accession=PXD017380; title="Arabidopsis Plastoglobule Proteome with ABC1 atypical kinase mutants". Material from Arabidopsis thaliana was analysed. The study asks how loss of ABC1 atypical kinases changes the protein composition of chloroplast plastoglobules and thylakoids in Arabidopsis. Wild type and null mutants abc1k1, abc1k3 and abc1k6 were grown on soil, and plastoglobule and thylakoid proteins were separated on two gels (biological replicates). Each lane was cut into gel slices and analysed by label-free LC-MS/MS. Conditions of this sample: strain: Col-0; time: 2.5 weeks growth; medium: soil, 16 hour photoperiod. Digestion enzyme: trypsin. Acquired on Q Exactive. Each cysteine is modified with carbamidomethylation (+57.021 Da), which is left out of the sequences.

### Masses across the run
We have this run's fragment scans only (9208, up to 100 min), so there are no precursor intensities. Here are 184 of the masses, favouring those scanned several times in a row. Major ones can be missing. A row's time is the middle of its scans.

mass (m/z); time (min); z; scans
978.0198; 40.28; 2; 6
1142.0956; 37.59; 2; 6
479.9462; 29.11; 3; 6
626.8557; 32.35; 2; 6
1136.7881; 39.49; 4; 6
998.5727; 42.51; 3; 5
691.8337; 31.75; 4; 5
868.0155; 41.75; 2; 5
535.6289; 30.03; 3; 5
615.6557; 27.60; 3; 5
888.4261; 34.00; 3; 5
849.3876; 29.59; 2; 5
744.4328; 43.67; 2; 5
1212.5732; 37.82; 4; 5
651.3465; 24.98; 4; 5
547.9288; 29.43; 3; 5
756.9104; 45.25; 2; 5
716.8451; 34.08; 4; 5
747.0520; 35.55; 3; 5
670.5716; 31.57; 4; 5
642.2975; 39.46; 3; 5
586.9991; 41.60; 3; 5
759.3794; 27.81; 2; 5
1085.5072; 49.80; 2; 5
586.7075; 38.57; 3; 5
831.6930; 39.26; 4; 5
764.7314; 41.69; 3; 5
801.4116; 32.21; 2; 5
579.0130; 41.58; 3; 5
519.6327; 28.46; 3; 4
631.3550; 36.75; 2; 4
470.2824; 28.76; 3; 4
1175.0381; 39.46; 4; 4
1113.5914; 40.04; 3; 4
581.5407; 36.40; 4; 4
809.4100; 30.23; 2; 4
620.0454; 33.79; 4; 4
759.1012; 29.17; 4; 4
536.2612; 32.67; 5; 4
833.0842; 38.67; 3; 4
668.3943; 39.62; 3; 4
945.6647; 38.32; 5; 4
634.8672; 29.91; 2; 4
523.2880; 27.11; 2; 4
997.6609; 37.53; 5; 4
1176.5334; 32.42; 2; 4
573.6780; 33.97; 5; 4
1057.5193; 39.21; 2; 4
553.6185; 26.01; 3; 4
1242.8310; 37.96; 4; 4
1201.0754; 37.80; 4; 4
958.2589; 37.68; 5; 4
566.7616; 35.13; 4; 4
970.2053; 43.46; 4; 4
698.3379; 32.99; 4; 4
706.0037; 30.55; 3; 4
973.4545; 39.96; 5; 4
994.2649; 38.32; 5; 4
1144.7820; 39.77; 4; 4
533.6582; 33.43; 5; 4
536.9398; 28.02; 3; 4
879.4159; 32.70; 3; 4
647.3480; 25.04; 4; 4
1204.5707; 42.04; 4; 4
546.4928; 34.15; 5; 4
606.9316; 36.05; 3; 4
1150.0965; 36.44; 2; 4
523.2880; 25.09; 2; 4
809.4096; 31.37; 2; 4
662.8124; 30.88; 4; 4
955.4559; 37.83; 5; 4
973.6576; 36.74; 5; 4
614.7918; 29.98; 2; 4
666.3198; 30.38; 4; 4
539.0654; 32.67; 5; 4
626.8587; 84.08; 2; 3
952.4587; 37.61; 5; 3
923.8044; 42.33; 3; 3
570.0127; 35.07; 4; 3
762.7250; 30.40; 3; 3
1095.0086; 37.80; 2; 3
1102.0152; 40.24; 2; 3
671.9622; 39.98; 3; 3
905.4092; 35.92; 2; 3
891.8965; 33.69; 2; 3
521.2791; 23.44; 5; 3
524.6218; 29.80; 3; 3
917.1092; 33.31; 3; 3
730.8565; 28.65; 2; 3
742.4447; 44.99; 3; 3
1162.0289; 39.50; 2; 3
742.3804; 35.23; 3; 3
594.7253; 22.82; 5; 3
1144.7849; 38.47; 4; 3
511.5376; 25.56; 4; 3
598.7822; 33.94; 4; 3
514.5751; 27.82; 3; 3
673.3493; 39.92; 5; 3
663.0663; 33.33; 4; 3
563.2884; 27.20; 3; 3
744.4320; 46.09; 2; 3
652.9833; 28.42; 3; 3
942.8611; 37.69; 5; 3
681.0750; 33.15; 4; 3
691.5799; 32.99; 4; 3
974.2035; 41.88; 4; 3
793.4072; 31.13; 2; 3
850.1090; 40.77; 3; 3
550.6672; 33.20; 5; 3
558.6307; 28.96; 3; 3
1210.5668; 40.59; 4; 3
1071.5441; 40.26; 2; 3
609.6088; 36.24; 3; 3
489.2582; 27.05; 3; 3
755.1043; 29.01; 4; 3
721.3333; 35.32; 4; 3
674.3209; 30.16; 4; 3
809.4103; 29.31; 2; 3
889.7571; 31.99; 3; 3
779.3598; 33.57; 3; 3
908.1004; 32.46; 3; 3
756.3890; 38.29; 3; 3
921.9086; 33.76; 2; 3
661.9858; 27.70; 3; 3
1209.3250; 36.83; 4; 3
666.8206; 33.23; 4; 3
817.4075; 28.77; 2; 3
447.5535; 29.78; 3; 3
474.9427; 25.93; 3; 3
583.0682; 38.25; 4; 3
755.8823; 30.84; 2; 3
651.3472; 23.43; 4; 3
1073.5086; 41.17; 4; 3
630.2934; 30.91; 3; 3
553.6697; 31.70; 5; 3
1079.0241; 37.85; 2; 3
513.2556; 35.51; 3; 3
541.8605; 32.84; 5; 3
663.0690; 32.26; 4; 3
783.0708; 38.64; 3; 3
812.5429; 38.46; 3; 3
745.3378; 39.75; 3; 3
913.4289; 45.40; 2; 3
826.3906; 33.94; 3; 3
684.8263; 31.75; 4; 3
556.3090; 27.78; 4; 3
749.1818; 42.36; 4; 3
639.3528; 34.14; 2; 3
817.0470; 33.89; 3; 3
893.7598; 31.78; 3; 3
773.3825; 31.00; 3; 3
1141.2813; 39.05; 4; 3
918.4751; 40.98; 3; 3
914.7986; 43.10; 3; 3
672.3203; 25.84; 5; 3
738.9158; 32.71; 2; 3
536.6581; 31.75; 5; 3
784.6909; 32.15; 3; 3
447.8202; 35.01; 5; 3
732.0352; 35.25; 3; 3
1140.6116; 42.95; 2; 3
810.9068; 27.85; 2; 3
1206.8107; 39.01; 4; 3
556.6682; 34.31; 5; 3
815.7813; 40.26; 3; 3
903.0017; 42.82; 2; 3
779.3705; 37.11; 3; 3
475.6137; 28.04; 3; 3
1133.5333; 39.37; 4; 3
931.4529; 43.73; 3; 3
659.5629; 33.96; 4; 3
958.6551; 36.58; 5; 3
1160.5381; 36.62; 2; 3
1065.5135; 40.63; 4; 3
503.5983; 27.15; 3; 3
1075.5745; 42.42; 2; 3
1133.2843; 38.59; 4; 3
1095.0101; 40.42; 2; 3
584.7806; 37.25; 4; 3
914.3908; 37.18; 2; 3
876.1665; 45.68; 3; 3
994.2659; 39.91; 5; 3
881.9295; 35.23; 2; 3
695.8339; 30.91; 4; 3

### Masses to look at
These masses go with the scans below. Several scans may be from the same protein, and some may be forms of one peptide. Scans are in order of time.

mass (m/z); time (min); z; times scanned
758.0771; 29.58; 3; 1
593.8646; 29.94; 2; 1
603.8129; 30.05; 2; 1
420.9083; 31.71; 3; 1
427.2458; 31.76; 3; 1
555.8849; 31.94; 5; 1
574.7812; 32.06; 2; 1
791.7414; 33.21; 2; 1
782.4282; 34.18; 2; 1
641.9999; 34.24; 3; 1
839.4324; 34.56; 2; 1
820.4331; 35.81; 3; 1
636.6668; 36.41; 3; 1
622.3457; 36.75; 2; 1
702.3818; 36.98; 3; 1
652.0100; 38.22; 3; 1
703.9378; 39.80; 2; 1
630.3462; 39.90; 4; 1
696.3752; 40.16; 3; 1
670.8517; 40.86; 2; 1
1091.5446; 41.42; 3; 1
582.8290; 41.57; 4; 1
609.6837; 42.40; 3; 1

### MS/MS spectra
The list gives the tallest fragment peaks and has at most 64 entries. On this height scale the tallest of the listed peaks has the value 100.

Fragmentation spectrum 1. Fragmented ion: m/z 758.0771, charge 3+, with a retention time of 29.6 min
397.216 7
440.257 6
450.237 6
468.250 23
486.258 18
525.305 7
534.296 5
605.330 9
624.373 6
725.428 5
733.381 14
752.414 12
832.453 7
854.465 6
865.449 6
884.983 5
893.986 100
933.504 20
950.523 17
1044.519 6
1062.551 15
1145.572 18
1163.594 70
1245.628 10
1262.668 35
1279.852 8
Candidate peptides:
  EDKLPADLKVTETVQANSSVK, 99%
Ions assigned: 468.250 = b4-H2O, 486.258 = b4, 525.305 = int. PADLK, 534.296 = y5, 605.330 = y6, 624.373 = int. PADLKV, 733.381 = y7, 752.414 = y14 2+, 832.453 = y8, 884.983 = y17-H2O 2+, 893.986 = y17 2+, 933.504 = y9, 950.523 = y18 2+, 1044.519 = y10-H2O, 1062.551 = y10, 1145.572 = y11-H2O, 1163.594 = y11, 1245.628 = y12-NH3, 1262.668 = y12

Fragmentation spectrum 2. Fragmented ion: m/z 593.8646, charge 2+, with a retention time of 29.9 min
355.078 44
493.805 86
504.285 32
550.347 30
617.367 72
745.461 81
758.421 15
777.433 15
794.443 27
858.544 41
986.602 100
Candidate peptides:
  SLGALKIVTER, 99%
Ions assigned: 493.805 = y9 2+, 504.285 = y4, 550.347 = y10 2+, 617.367 = y5, 745.461 = y6, 858.544 = y7, 986.602 = y9

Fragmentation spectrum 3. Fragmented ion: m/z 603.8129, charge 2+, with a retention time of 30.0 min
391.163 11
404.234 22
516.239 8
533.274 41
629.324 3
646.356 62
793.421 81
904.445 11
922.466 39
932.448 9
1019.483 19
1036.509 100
Candidate peptides:
  AVNEFLETQR, 99%
Ions assigned: 391.163 = int. NEF, 516.239 = y4-NH3, 533.274 = y4, 629.324 = y5-NH3, 646.356 = y5, 793.421 = y6, 904.445 = b8, 922.466 = y7, 1019.483 = y8-NH3, 1036.509 = y8

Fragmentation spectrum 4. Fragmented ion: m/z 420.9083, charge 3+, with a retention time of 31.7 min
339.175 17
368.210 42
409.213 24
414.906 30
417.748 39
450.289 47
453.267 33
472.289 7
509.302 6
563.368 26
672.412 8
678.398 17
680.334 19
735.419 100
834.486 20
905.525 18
Candidate peptides:
  QNIAVGDIFKR, 99%
Ions assigned: 368.210 = y6 2+, 414.906 = p-H2O 3+, 417.748 = y7 2+, 450.289 = y3, 453.267 = y8 2+, 563.368 = y4, 678.398 = y5, 680.334 = b7-H2O, 735.419 = y6, 834.486 = y7, 905.525 = y8

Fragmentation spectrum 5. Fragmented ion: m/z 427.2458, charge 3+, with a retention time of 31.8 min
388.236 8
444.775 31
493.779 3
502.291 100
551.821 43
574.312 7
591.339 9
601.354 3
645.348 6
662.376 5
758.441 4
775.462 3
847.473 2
Candidate peptides:
  LYDLKGSTRAR, 90%
Ions assigned: 388.236 = y7 2+, 444.775 = y8 2+, 493.779 = y9-NH3 2+, 502.291 = y9 2+, 758.441 = y7-NH3, 775.462 = y7

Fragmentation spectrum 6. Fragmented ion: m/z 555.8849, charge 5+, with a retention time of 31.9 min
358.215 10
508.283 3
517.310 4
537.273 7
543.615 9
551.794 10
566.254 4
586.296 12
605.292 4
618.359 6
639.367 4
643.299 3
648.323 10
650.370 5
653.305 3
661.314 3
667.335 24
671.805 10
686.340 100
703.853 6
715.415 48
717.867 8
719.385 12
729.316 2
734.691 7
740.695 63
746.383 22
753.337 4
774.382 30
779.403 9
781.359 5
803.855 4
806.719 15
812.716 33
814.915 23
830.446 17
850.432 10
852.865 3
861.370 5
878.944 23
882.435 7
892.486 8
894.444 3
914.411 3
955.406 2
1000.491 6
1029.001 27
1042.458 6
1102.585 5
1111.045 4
Candidate peptides:
  IIIDTYGGWGAHGGGAFSGKDPTKVDR, 99%
Ions assigned: 358.215 = y6 2+, 508.283 = y9 2+, 517.310 = y4, 543.615 = y16 3+, 551.794 = y10 2+, 586.296 = y18 3+, 618.359 = y5, 648.323 = y19 3+, 667.335 = y20 3+, 686.340 = y21 3+, 715.415 = y6, 717.867 = y14 2+, 740.695 = y22 3+, 746.383 = y15 2+, 774.382 = y23 3+, 812.716 = y24 3+, 814.915 = y16 2+, 830.446 = y7, 850.432 = y17 2+, 878.944 = y18 2+, 1000.491 = y20 2+, 1029.001 = y21 2+, 1102.585 = y10

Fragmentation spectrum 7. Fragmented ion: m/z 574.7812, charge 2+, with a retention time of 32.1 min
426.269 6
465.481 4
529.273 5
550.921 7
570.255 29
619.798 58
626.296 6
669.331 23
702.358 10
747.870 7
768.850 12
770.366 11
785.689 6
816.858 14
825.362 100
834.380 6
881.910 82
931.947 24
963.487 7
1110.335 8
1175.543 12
Candidate peptides: none found

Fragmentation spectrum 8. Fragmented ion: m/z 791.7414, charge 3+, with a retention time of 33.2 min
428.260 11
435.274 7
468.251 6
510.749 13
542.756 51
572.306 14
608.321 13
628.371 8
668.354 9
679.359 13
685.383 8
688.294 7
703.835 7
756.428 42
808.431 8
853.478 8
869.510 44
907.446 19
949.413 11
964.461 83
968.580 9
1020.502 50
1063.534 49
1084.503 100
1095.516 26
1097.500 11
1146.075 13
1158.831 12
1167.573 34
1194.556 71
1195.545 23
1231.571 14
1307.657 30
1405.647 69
Candidate peptides:
  ALKDSIQIVSSFPDM(+15.99)EKAYSK, 90%
Ions assigned: 468.251 = y4, 542.756 = y9 2+, 628.371 = b6, 756.428 = b7, 869.510 = b8, 968.580 = b9, 1020.502 = y9-CH4SO, 1084.503 = y9, 1167.573 = y10-CH4SO, 1231.571 = y10, 1405.647 = y12

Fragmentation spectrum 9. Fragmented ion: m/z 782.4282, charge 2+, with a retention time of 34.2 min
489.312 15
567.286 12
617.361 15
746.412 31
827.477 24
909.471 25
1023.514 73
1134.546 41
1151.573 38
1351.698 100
Candidate peptides:
  LVSLQNYEQTLQK, 99%
Ions assigned: 489.312 = y4, 567.286 = y9-H2O 2+, 617.361 = y5, 746.412 = y6, 909.471 = y7, 1023.514 = y8, 1134.546 = y9-NH3, 1151.573 = y9, 1351.698 = y11

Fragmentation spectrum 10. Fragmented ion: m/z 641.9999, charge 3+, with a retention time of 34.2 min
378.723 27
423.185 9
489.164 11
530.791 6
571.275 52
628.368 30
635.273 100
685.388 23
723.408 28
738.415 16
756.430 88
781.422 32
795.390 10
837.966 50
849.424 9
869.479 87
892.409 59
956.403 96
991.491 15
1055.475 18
Against scan 8, the neutral mass is about 449.22 Da lighter. Shared peaks include that scan's b6 and b7. Moved by the same mass: scan 8's y9 to 635.273 (y5 here), y12 to 956.403 (y8 here).
Candidate peptides:
  ALKDSIQIVSSFPDM(+15.99)EK, 90%
Ions assigned: 378.723 = b7 2+, 423.185 = y3, 489.164 = int. PDM(+15.99)E, 571.275 = y5-CH4SO, 628.368 = b6, 635.273 = y5, 738.415 = b7-H2O, 756.430 = b7, 892.409 = y8-CH4SO, 956.403 = y8, 1055.475 = y9

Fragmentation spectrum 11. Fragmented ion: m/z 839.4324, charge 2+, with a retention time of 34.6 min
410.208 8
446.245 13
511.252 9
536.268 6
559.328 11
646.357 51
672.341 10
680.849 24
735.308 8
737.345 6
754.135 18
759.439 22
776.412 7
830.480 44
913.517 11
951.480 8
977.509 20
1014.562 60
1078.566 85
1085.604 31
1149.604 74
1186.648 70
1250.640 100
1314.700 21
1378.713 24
Candidate peptides:
  EAVQTATM(+15.99)ALSLAEAR, 99%
Ions assigned: 410.208 = b4-H2O, 511.252 = b5-H2O, 559.328 = y5, 646.357 = y6, 680.849 = y13-H2O 2+, 759.439 = y7, 830.480 = y8, 913.517 = y9-CH4SO, 977.509 = y9, 1014.562 = y10-CH4SO, 1078.566 = y10, 1085.604 = y11-CH4SO, 1149.604 = y11, 1186.648 = y12-CH4SO, 1250.640 = y12, 1378.713 = y13

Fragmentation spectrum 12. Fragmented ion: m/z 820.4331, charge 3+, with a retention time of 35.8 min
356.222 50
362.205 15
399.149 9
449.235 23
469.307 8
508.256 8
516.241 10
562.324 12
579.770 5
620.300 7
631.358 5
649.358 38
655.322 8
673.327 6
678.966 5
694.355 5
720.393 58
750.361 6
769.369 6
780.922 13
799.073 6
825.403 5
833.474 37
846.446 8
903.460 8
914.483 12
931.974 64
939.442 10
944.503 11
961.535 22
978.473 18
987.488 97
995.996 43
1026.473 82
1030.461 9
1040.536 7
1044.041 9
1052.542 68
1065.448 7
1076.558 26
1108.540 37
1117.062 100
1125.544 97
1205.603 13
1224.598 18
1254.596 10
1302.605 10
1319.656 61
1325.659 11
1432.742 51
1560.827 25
Candidate peptides:
  LLEIQGNMKLNEDQLASLSSQK, 99%
Ions assigned: 356.222 = b3, 362.205 = y3, 449.235 = y4, 469.307 = b4, 562.324 = y5, 649.358 = y6, 720.393 = y7, 780.922 = y14 2+, 833.474 = y8, 846.446 = y15 2+, 903.460 = y16 2+, 931.974 = y17 2+, 944.503 = y9-NH3, 961.535 = y9, 987.488 = y18-NH3 2+, 995.996 = y18 2+, 1040.536 = b19-H2O 2+, 1044.041 = y19-NH3 2+, 1052.542 = y19 2+, 1076.558 = y10, 1108.540 = y20-NH3 2+, 1117.062 = y20 2+, 1205.603 = y11, 1302.605 = y12-NH3, 1319.656 = y12, 1432.742 = y13, 1560.827 = y14
Probably co-isolated: ADETVVSNMSVAFDR, 2+, precursor 820.89. Ions: 508.256 = y4, 694.355 = y6, 939.442 = y8, 1026.473 = y9, 1125.544 = y10, 1325.659 = y12

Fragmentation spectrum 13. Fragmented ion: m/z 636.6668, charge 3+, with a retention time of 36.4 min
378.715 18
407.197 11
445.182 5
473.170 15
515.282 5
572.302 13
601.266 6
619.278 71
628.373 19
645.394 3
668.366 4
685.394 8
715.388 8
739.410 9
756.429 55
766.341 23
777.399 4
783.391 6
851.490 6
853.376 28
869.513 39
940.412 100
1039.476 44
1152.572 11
Compared with scan 10, the neutral mass is about 16.00 Da lighter. Recurring here: scan 10's b6, b7 and b7 2+. Shifted by that mass: scan 10's y5 to 619.278, y8 to 940.412, y9 to 1039.476.
Candidate peptides:
  ALKDSIQIVSSFPDMEK, 99%
Ions assigned: 378.715 = b7 2+, 407.197 = y3, 473.170 = int. PDME, 515.282 = b5, 601.266 = y5-H2O, 619.278 = y5, 628.373 = b6, 739.410 = b7-NH3, 756.429 = b7, 766.341 = y6, 851.490 = b8-H2O, 853.376 = y7, 869.513 = b8, 940.412 = y8, 1039.476 = y9, 1152.572 = y10

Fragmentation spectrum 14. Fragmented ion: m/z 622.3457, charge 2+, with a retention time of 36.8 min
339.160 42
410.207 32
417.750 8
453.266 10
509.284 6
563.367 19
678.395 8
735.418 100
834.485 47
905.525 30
Against scan 4, the neutral mass is about 17.03 Da lighter. Recurring here: that scan's y4, y5, y6, y7, y7 2+, y8 and y8 2+.
Candidate peptides:
  (-17.03)-QNIAVGDIFKR, 99%
Ions assigned: 410.207 = b4, 417.750 = y7 2+, 453.266 = y8 2+, 563.367 = y4, 678.395 = y5, 735.418 = y6, 834.485 = y7, 905.525 = y8

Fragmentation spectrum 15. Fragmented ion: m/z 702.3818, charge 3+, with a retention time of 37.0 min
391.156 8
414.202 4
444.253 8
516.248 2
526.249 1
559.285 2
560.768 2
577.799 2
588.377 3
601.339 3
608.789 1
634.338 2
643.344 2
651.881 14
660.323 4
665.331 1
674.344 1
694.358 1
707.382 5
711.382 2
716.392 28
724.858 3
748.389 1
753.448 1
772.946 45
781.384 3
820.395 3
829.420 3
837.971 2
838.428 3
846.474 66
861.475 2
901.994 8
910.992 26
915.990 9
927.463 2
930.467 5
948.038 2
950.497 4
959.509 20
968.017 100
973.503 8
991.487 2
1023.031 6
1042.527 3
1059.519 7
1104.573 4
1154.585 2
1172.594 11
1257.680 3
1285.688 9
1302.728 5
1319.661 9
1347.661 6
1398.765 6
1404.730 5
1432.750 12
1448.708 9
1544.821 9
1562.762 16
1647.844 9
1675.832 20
Candidate peptides:
  AVNEFLETQRESITNIIK, 90%
Ions assigned: 414.202 = b4, 588.377 = y5, 601.339 = y10 2+, 651.881 = y11 2+, 674.344 = b6, 707.382 = y12-H2O 2+, 716.392 = y12 2+, 772.946 = y13 2+, 837.971 = y14-NH3 2+, 846.474 = y14 2+, 901.994 = y15-H2O 2+, 910.992 = y15 2+, 959.509 = y16-NH3 2+, 968.017 = y16 2+, 1285.688 = y11-NH3, 1302.728 = y11

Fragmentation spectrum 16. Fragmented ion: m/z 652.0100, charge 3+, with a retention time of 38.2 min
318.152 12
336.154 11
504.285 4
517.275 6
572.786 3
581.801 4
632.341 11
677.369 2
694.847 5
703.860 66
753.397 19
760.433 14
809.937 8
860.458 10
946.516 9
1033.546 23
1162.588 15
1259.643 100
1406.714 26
Candidate peptides:
  SFTLVFPESWKQESLR, 99%
Ions assigned: 336.154 = b3, 504.285 = y4, 517.275 = y8 2+, 572.786 = y9-H2O 2+, 581.801 = y9 2+, 632.341 = y5, 677.369 = b6-H2O, 694.847 = y11-H2O 2+, 703.860 = y11 2+, 753.397 = y12 2+, 760.433 = y6, 809.937 = y13 2+, 860.458 = y14 2+, 946.516 = y7, 1033.546 = y8, 1162.588 = y9, 1259.643 = y10, 1406.714 = y11

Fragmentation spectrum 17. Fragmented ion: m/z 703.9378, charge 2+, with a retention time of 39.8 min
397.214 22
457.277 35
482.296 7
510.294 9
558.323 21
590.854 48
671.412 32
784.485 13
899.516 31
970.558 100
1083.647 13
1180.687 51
Candidate peptides:
  LLPIADIITPNVK, 99%
Ions assigned: 457.277 = y4, 510.294 = int. PIADI, 558.323 = y5, 590.854 = y11 2+, 671.412 = y6, 784.485 = y7, 899.516 = y8, 970.558 = y9, 1083.647 = y10, 1180.687 = y11

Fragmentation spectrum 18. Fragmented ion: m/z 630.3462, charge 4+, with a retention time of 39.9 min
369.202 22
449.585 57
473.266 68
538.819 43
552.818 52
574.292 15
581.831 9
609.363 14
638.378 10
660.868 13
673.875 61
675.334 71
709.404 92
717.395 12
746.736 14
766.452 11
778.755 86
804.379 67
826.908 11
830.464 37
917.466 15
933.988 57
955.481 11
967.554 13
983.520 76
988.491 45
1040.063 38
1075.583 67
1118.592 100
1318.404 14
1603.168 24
Candidate peptides:
  ALPSALVTLREHIEALETESNPK, 98%
Ions assigned: 574.292 = y5, 675.334 = y6, 717.395 = y19 3+, 778.755 = y21 3+, 804.379 = y7, 826.908 = y14 2+, 917.466 = y8, 933.988 = y16 2+, 983.520 = y17 2+, 988.491 = y9, 1040.063 = y18 2+, 1075.583 = y19 2+

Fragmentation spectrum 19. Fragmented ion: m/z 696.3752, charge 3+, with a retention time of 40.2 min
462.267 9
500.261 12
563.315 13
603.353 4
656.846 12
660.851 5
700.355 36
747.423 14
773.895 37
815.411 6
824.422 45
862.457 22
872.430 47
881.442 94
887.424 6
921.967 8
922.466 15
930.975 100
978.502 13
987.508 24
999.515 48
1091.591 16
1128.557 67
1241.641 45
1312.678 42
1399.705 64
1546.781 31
Candidate peptides:
  ILVNTFSALEHDALTSVEK, 99%
Ions assigned: 500.261 = y9 2+, 656.846 = y12 2+, 700.355 = y13 2+, 747.423 = y7, 773.895 = y14 2+, 815.411 = y15-H2O 2+, 824.422 = y15 2+, 862.457 = y8, 872.430 = y16-H2O 2+, 881.442 = y16 2+, 921.967 = y17-H2O 2+, 922.466 = y17-NH3 2+, 930.975 = y17 2+, 978.502 = y18-H2O 2+, 987.508 = y18 2+, 999.515 = y9, 1128.557 = y10, 1241.641 = y11, 1312.678 = y12, 1399.705 = y13, 1546.781 = y14

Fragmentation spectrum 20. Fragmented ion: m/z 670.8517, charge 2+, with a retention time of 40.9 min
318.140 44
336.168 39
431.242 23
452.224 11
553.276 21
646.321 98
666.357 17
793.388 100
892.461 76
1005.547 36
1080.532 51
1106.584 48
Candidate peptides:
  SFTLVFPESWK, 99%
Ions assigned: 318.140 = b3-H2O, 646.321 = y5, 793.388 = y6, 892.461 = y7, 1005.547 = y8, 1106.584 = y9

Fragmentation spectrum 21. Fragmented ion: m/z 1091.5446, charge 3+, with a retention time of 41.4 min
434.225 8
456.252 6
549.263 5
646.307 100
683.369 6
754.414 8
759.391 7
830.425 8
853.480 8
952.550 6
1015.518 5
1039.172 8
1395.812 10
Candidate peptides:
  GLQVGDLAVVDISATTIDEDGSTGQAIPDAESK, 90%
Ions assigned: 434.225 = y4, 646.307 = y6, 683.369 = b7, 754.414 = b8, 759.391 = y7, 830.425 = y8, 853.480 = b9, 952.550 = b10, 1015.518 = y10

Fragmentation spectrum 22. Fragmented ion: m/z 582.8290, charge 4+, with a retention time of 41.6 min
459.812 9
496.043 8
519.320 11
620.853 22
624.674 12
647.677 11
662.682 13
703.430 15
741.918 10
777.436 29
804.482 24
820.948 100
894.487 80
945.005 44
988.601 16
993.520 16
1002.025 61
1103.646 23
Against scan 19, the neutral mass is about 241.18 Da heavier. Shifted by that mass, divided by the ion's charge: scan 19's y7 to 988.601 (y9 here), y8 to 1103.646 (y10 here), y9 2+ to 620.853 (y11 2+ here), y12 2+ to 777.436 (y14 2+ here), y13 2+ to 820.948 (y15 2+ here).
Candidate peptides:
  ILVNTFSALEHDALTSVEKLK, 99%
Ions assigned: 620.853 = y11 2+, 703.430 = y6, 741.918 = y13 2+, 777.436 = y14 2+, 804.482 = y7, 820.948 = y15 2+, 894.487 = y16 2+, 945.005 = y17 2+, 988.601 = y9, 993.520 = y18-NH3 2+, 1002.025 = y18 2+, 1103.646 = y10

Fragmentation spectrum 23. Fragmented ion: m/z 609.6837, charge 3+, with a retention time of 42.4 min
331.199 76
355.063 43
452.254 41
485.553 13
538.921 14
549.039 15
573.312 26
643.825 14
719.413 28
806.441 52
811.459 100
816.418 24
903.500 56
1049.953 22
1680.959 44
Candidate peptides:
  LPLITTGDLPSFLQPSK, 90%
Ions assigned: 331.199 = y3, 452.254 = y8 2+, 719.413 = y6, 806.441 = y7, 811.459 = b8, 903.500 = y8

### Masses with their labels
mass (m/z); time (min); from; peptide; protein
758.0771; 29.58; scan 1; EDKLPADLKVTETVQANSSVK; TIG
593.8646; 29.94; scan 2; SLGALKIVTER; TIG
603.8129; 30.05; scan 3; AVNEFLETQR; TIG
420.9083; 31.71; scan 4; QNIAVGDIFKR; TIG
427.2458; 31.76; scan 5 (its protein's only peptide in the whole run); LYDLKGSTRAR; FAB1A (rests on one peptide)
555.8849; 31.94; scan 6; IIIDTYGGWGAHGGGAFSGKDPTKVDR; METK4 (or a close relative)
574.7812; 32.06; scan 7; unassigned; -
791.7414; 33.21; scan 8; ALKDSIQIVSSFPDM(+15.99)EKAYSK; TIG
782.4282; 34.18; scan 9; LVSLQNYEQTLQK; PPOX1
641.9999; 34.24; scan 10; ALKDSIQIVSSFPDM(+15.99)EK; TIG
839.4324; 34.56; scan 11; EAVQTATM(+15.99)ALSLAEAR; KEA1
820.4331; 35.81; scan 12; LLEIQGNMKLNEDQLASLSSQK; TIG
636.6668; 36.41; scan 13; ALKDSIQIVSSFPDMEK; TIG
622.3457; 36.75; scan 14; (-17.03)-QNIAVGDIFKR; TIG
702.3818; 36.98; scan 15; AVNEFLETQRESITNIIK; TIG
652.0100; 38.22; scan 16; SFTLVFPESWKQESLR; TIG
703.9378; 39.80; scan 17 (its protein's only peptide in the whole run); LLPIADIITPNVK; TH1 (rests on one peptide)
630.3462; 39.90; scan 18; ALPSALVTLREHIEALETESNPK; UGT75C1
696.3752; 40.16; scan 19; ILVNTFSALEHDALTSVEK; UGT75C1
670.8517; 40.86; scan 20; SFTLVFPESWK; TIG
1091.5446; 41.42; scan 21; GLQVGDLAVVDISATTIDEDGSTGQAIPDAESK; TIG
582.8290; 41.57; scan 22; ILVNTFSALEHDALTSVEKLK; UGT75C1
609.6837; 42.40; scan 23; LPLITTGDLPSFLQPSK; UGT75C1

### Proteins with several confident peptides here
- Scans 1, 2, 3, 4, 8, 10, 12, 13, 14, 15, 16, 20 and 21: 11 peptides of Trigger factor-like protein TIG, Chloroplastic (TIG, Q8S9L5). These scans cover residues 89-109, 183-203, 256-299, 329-344 and 436-486 of its 547 residues.
- Scans 18, 19, 22 and 23: 4 peptides of UDP-glycosyltransferase 75C1 (UGT75C1, Q0WW21). These scans cover residues 173-233 of its 456 residues.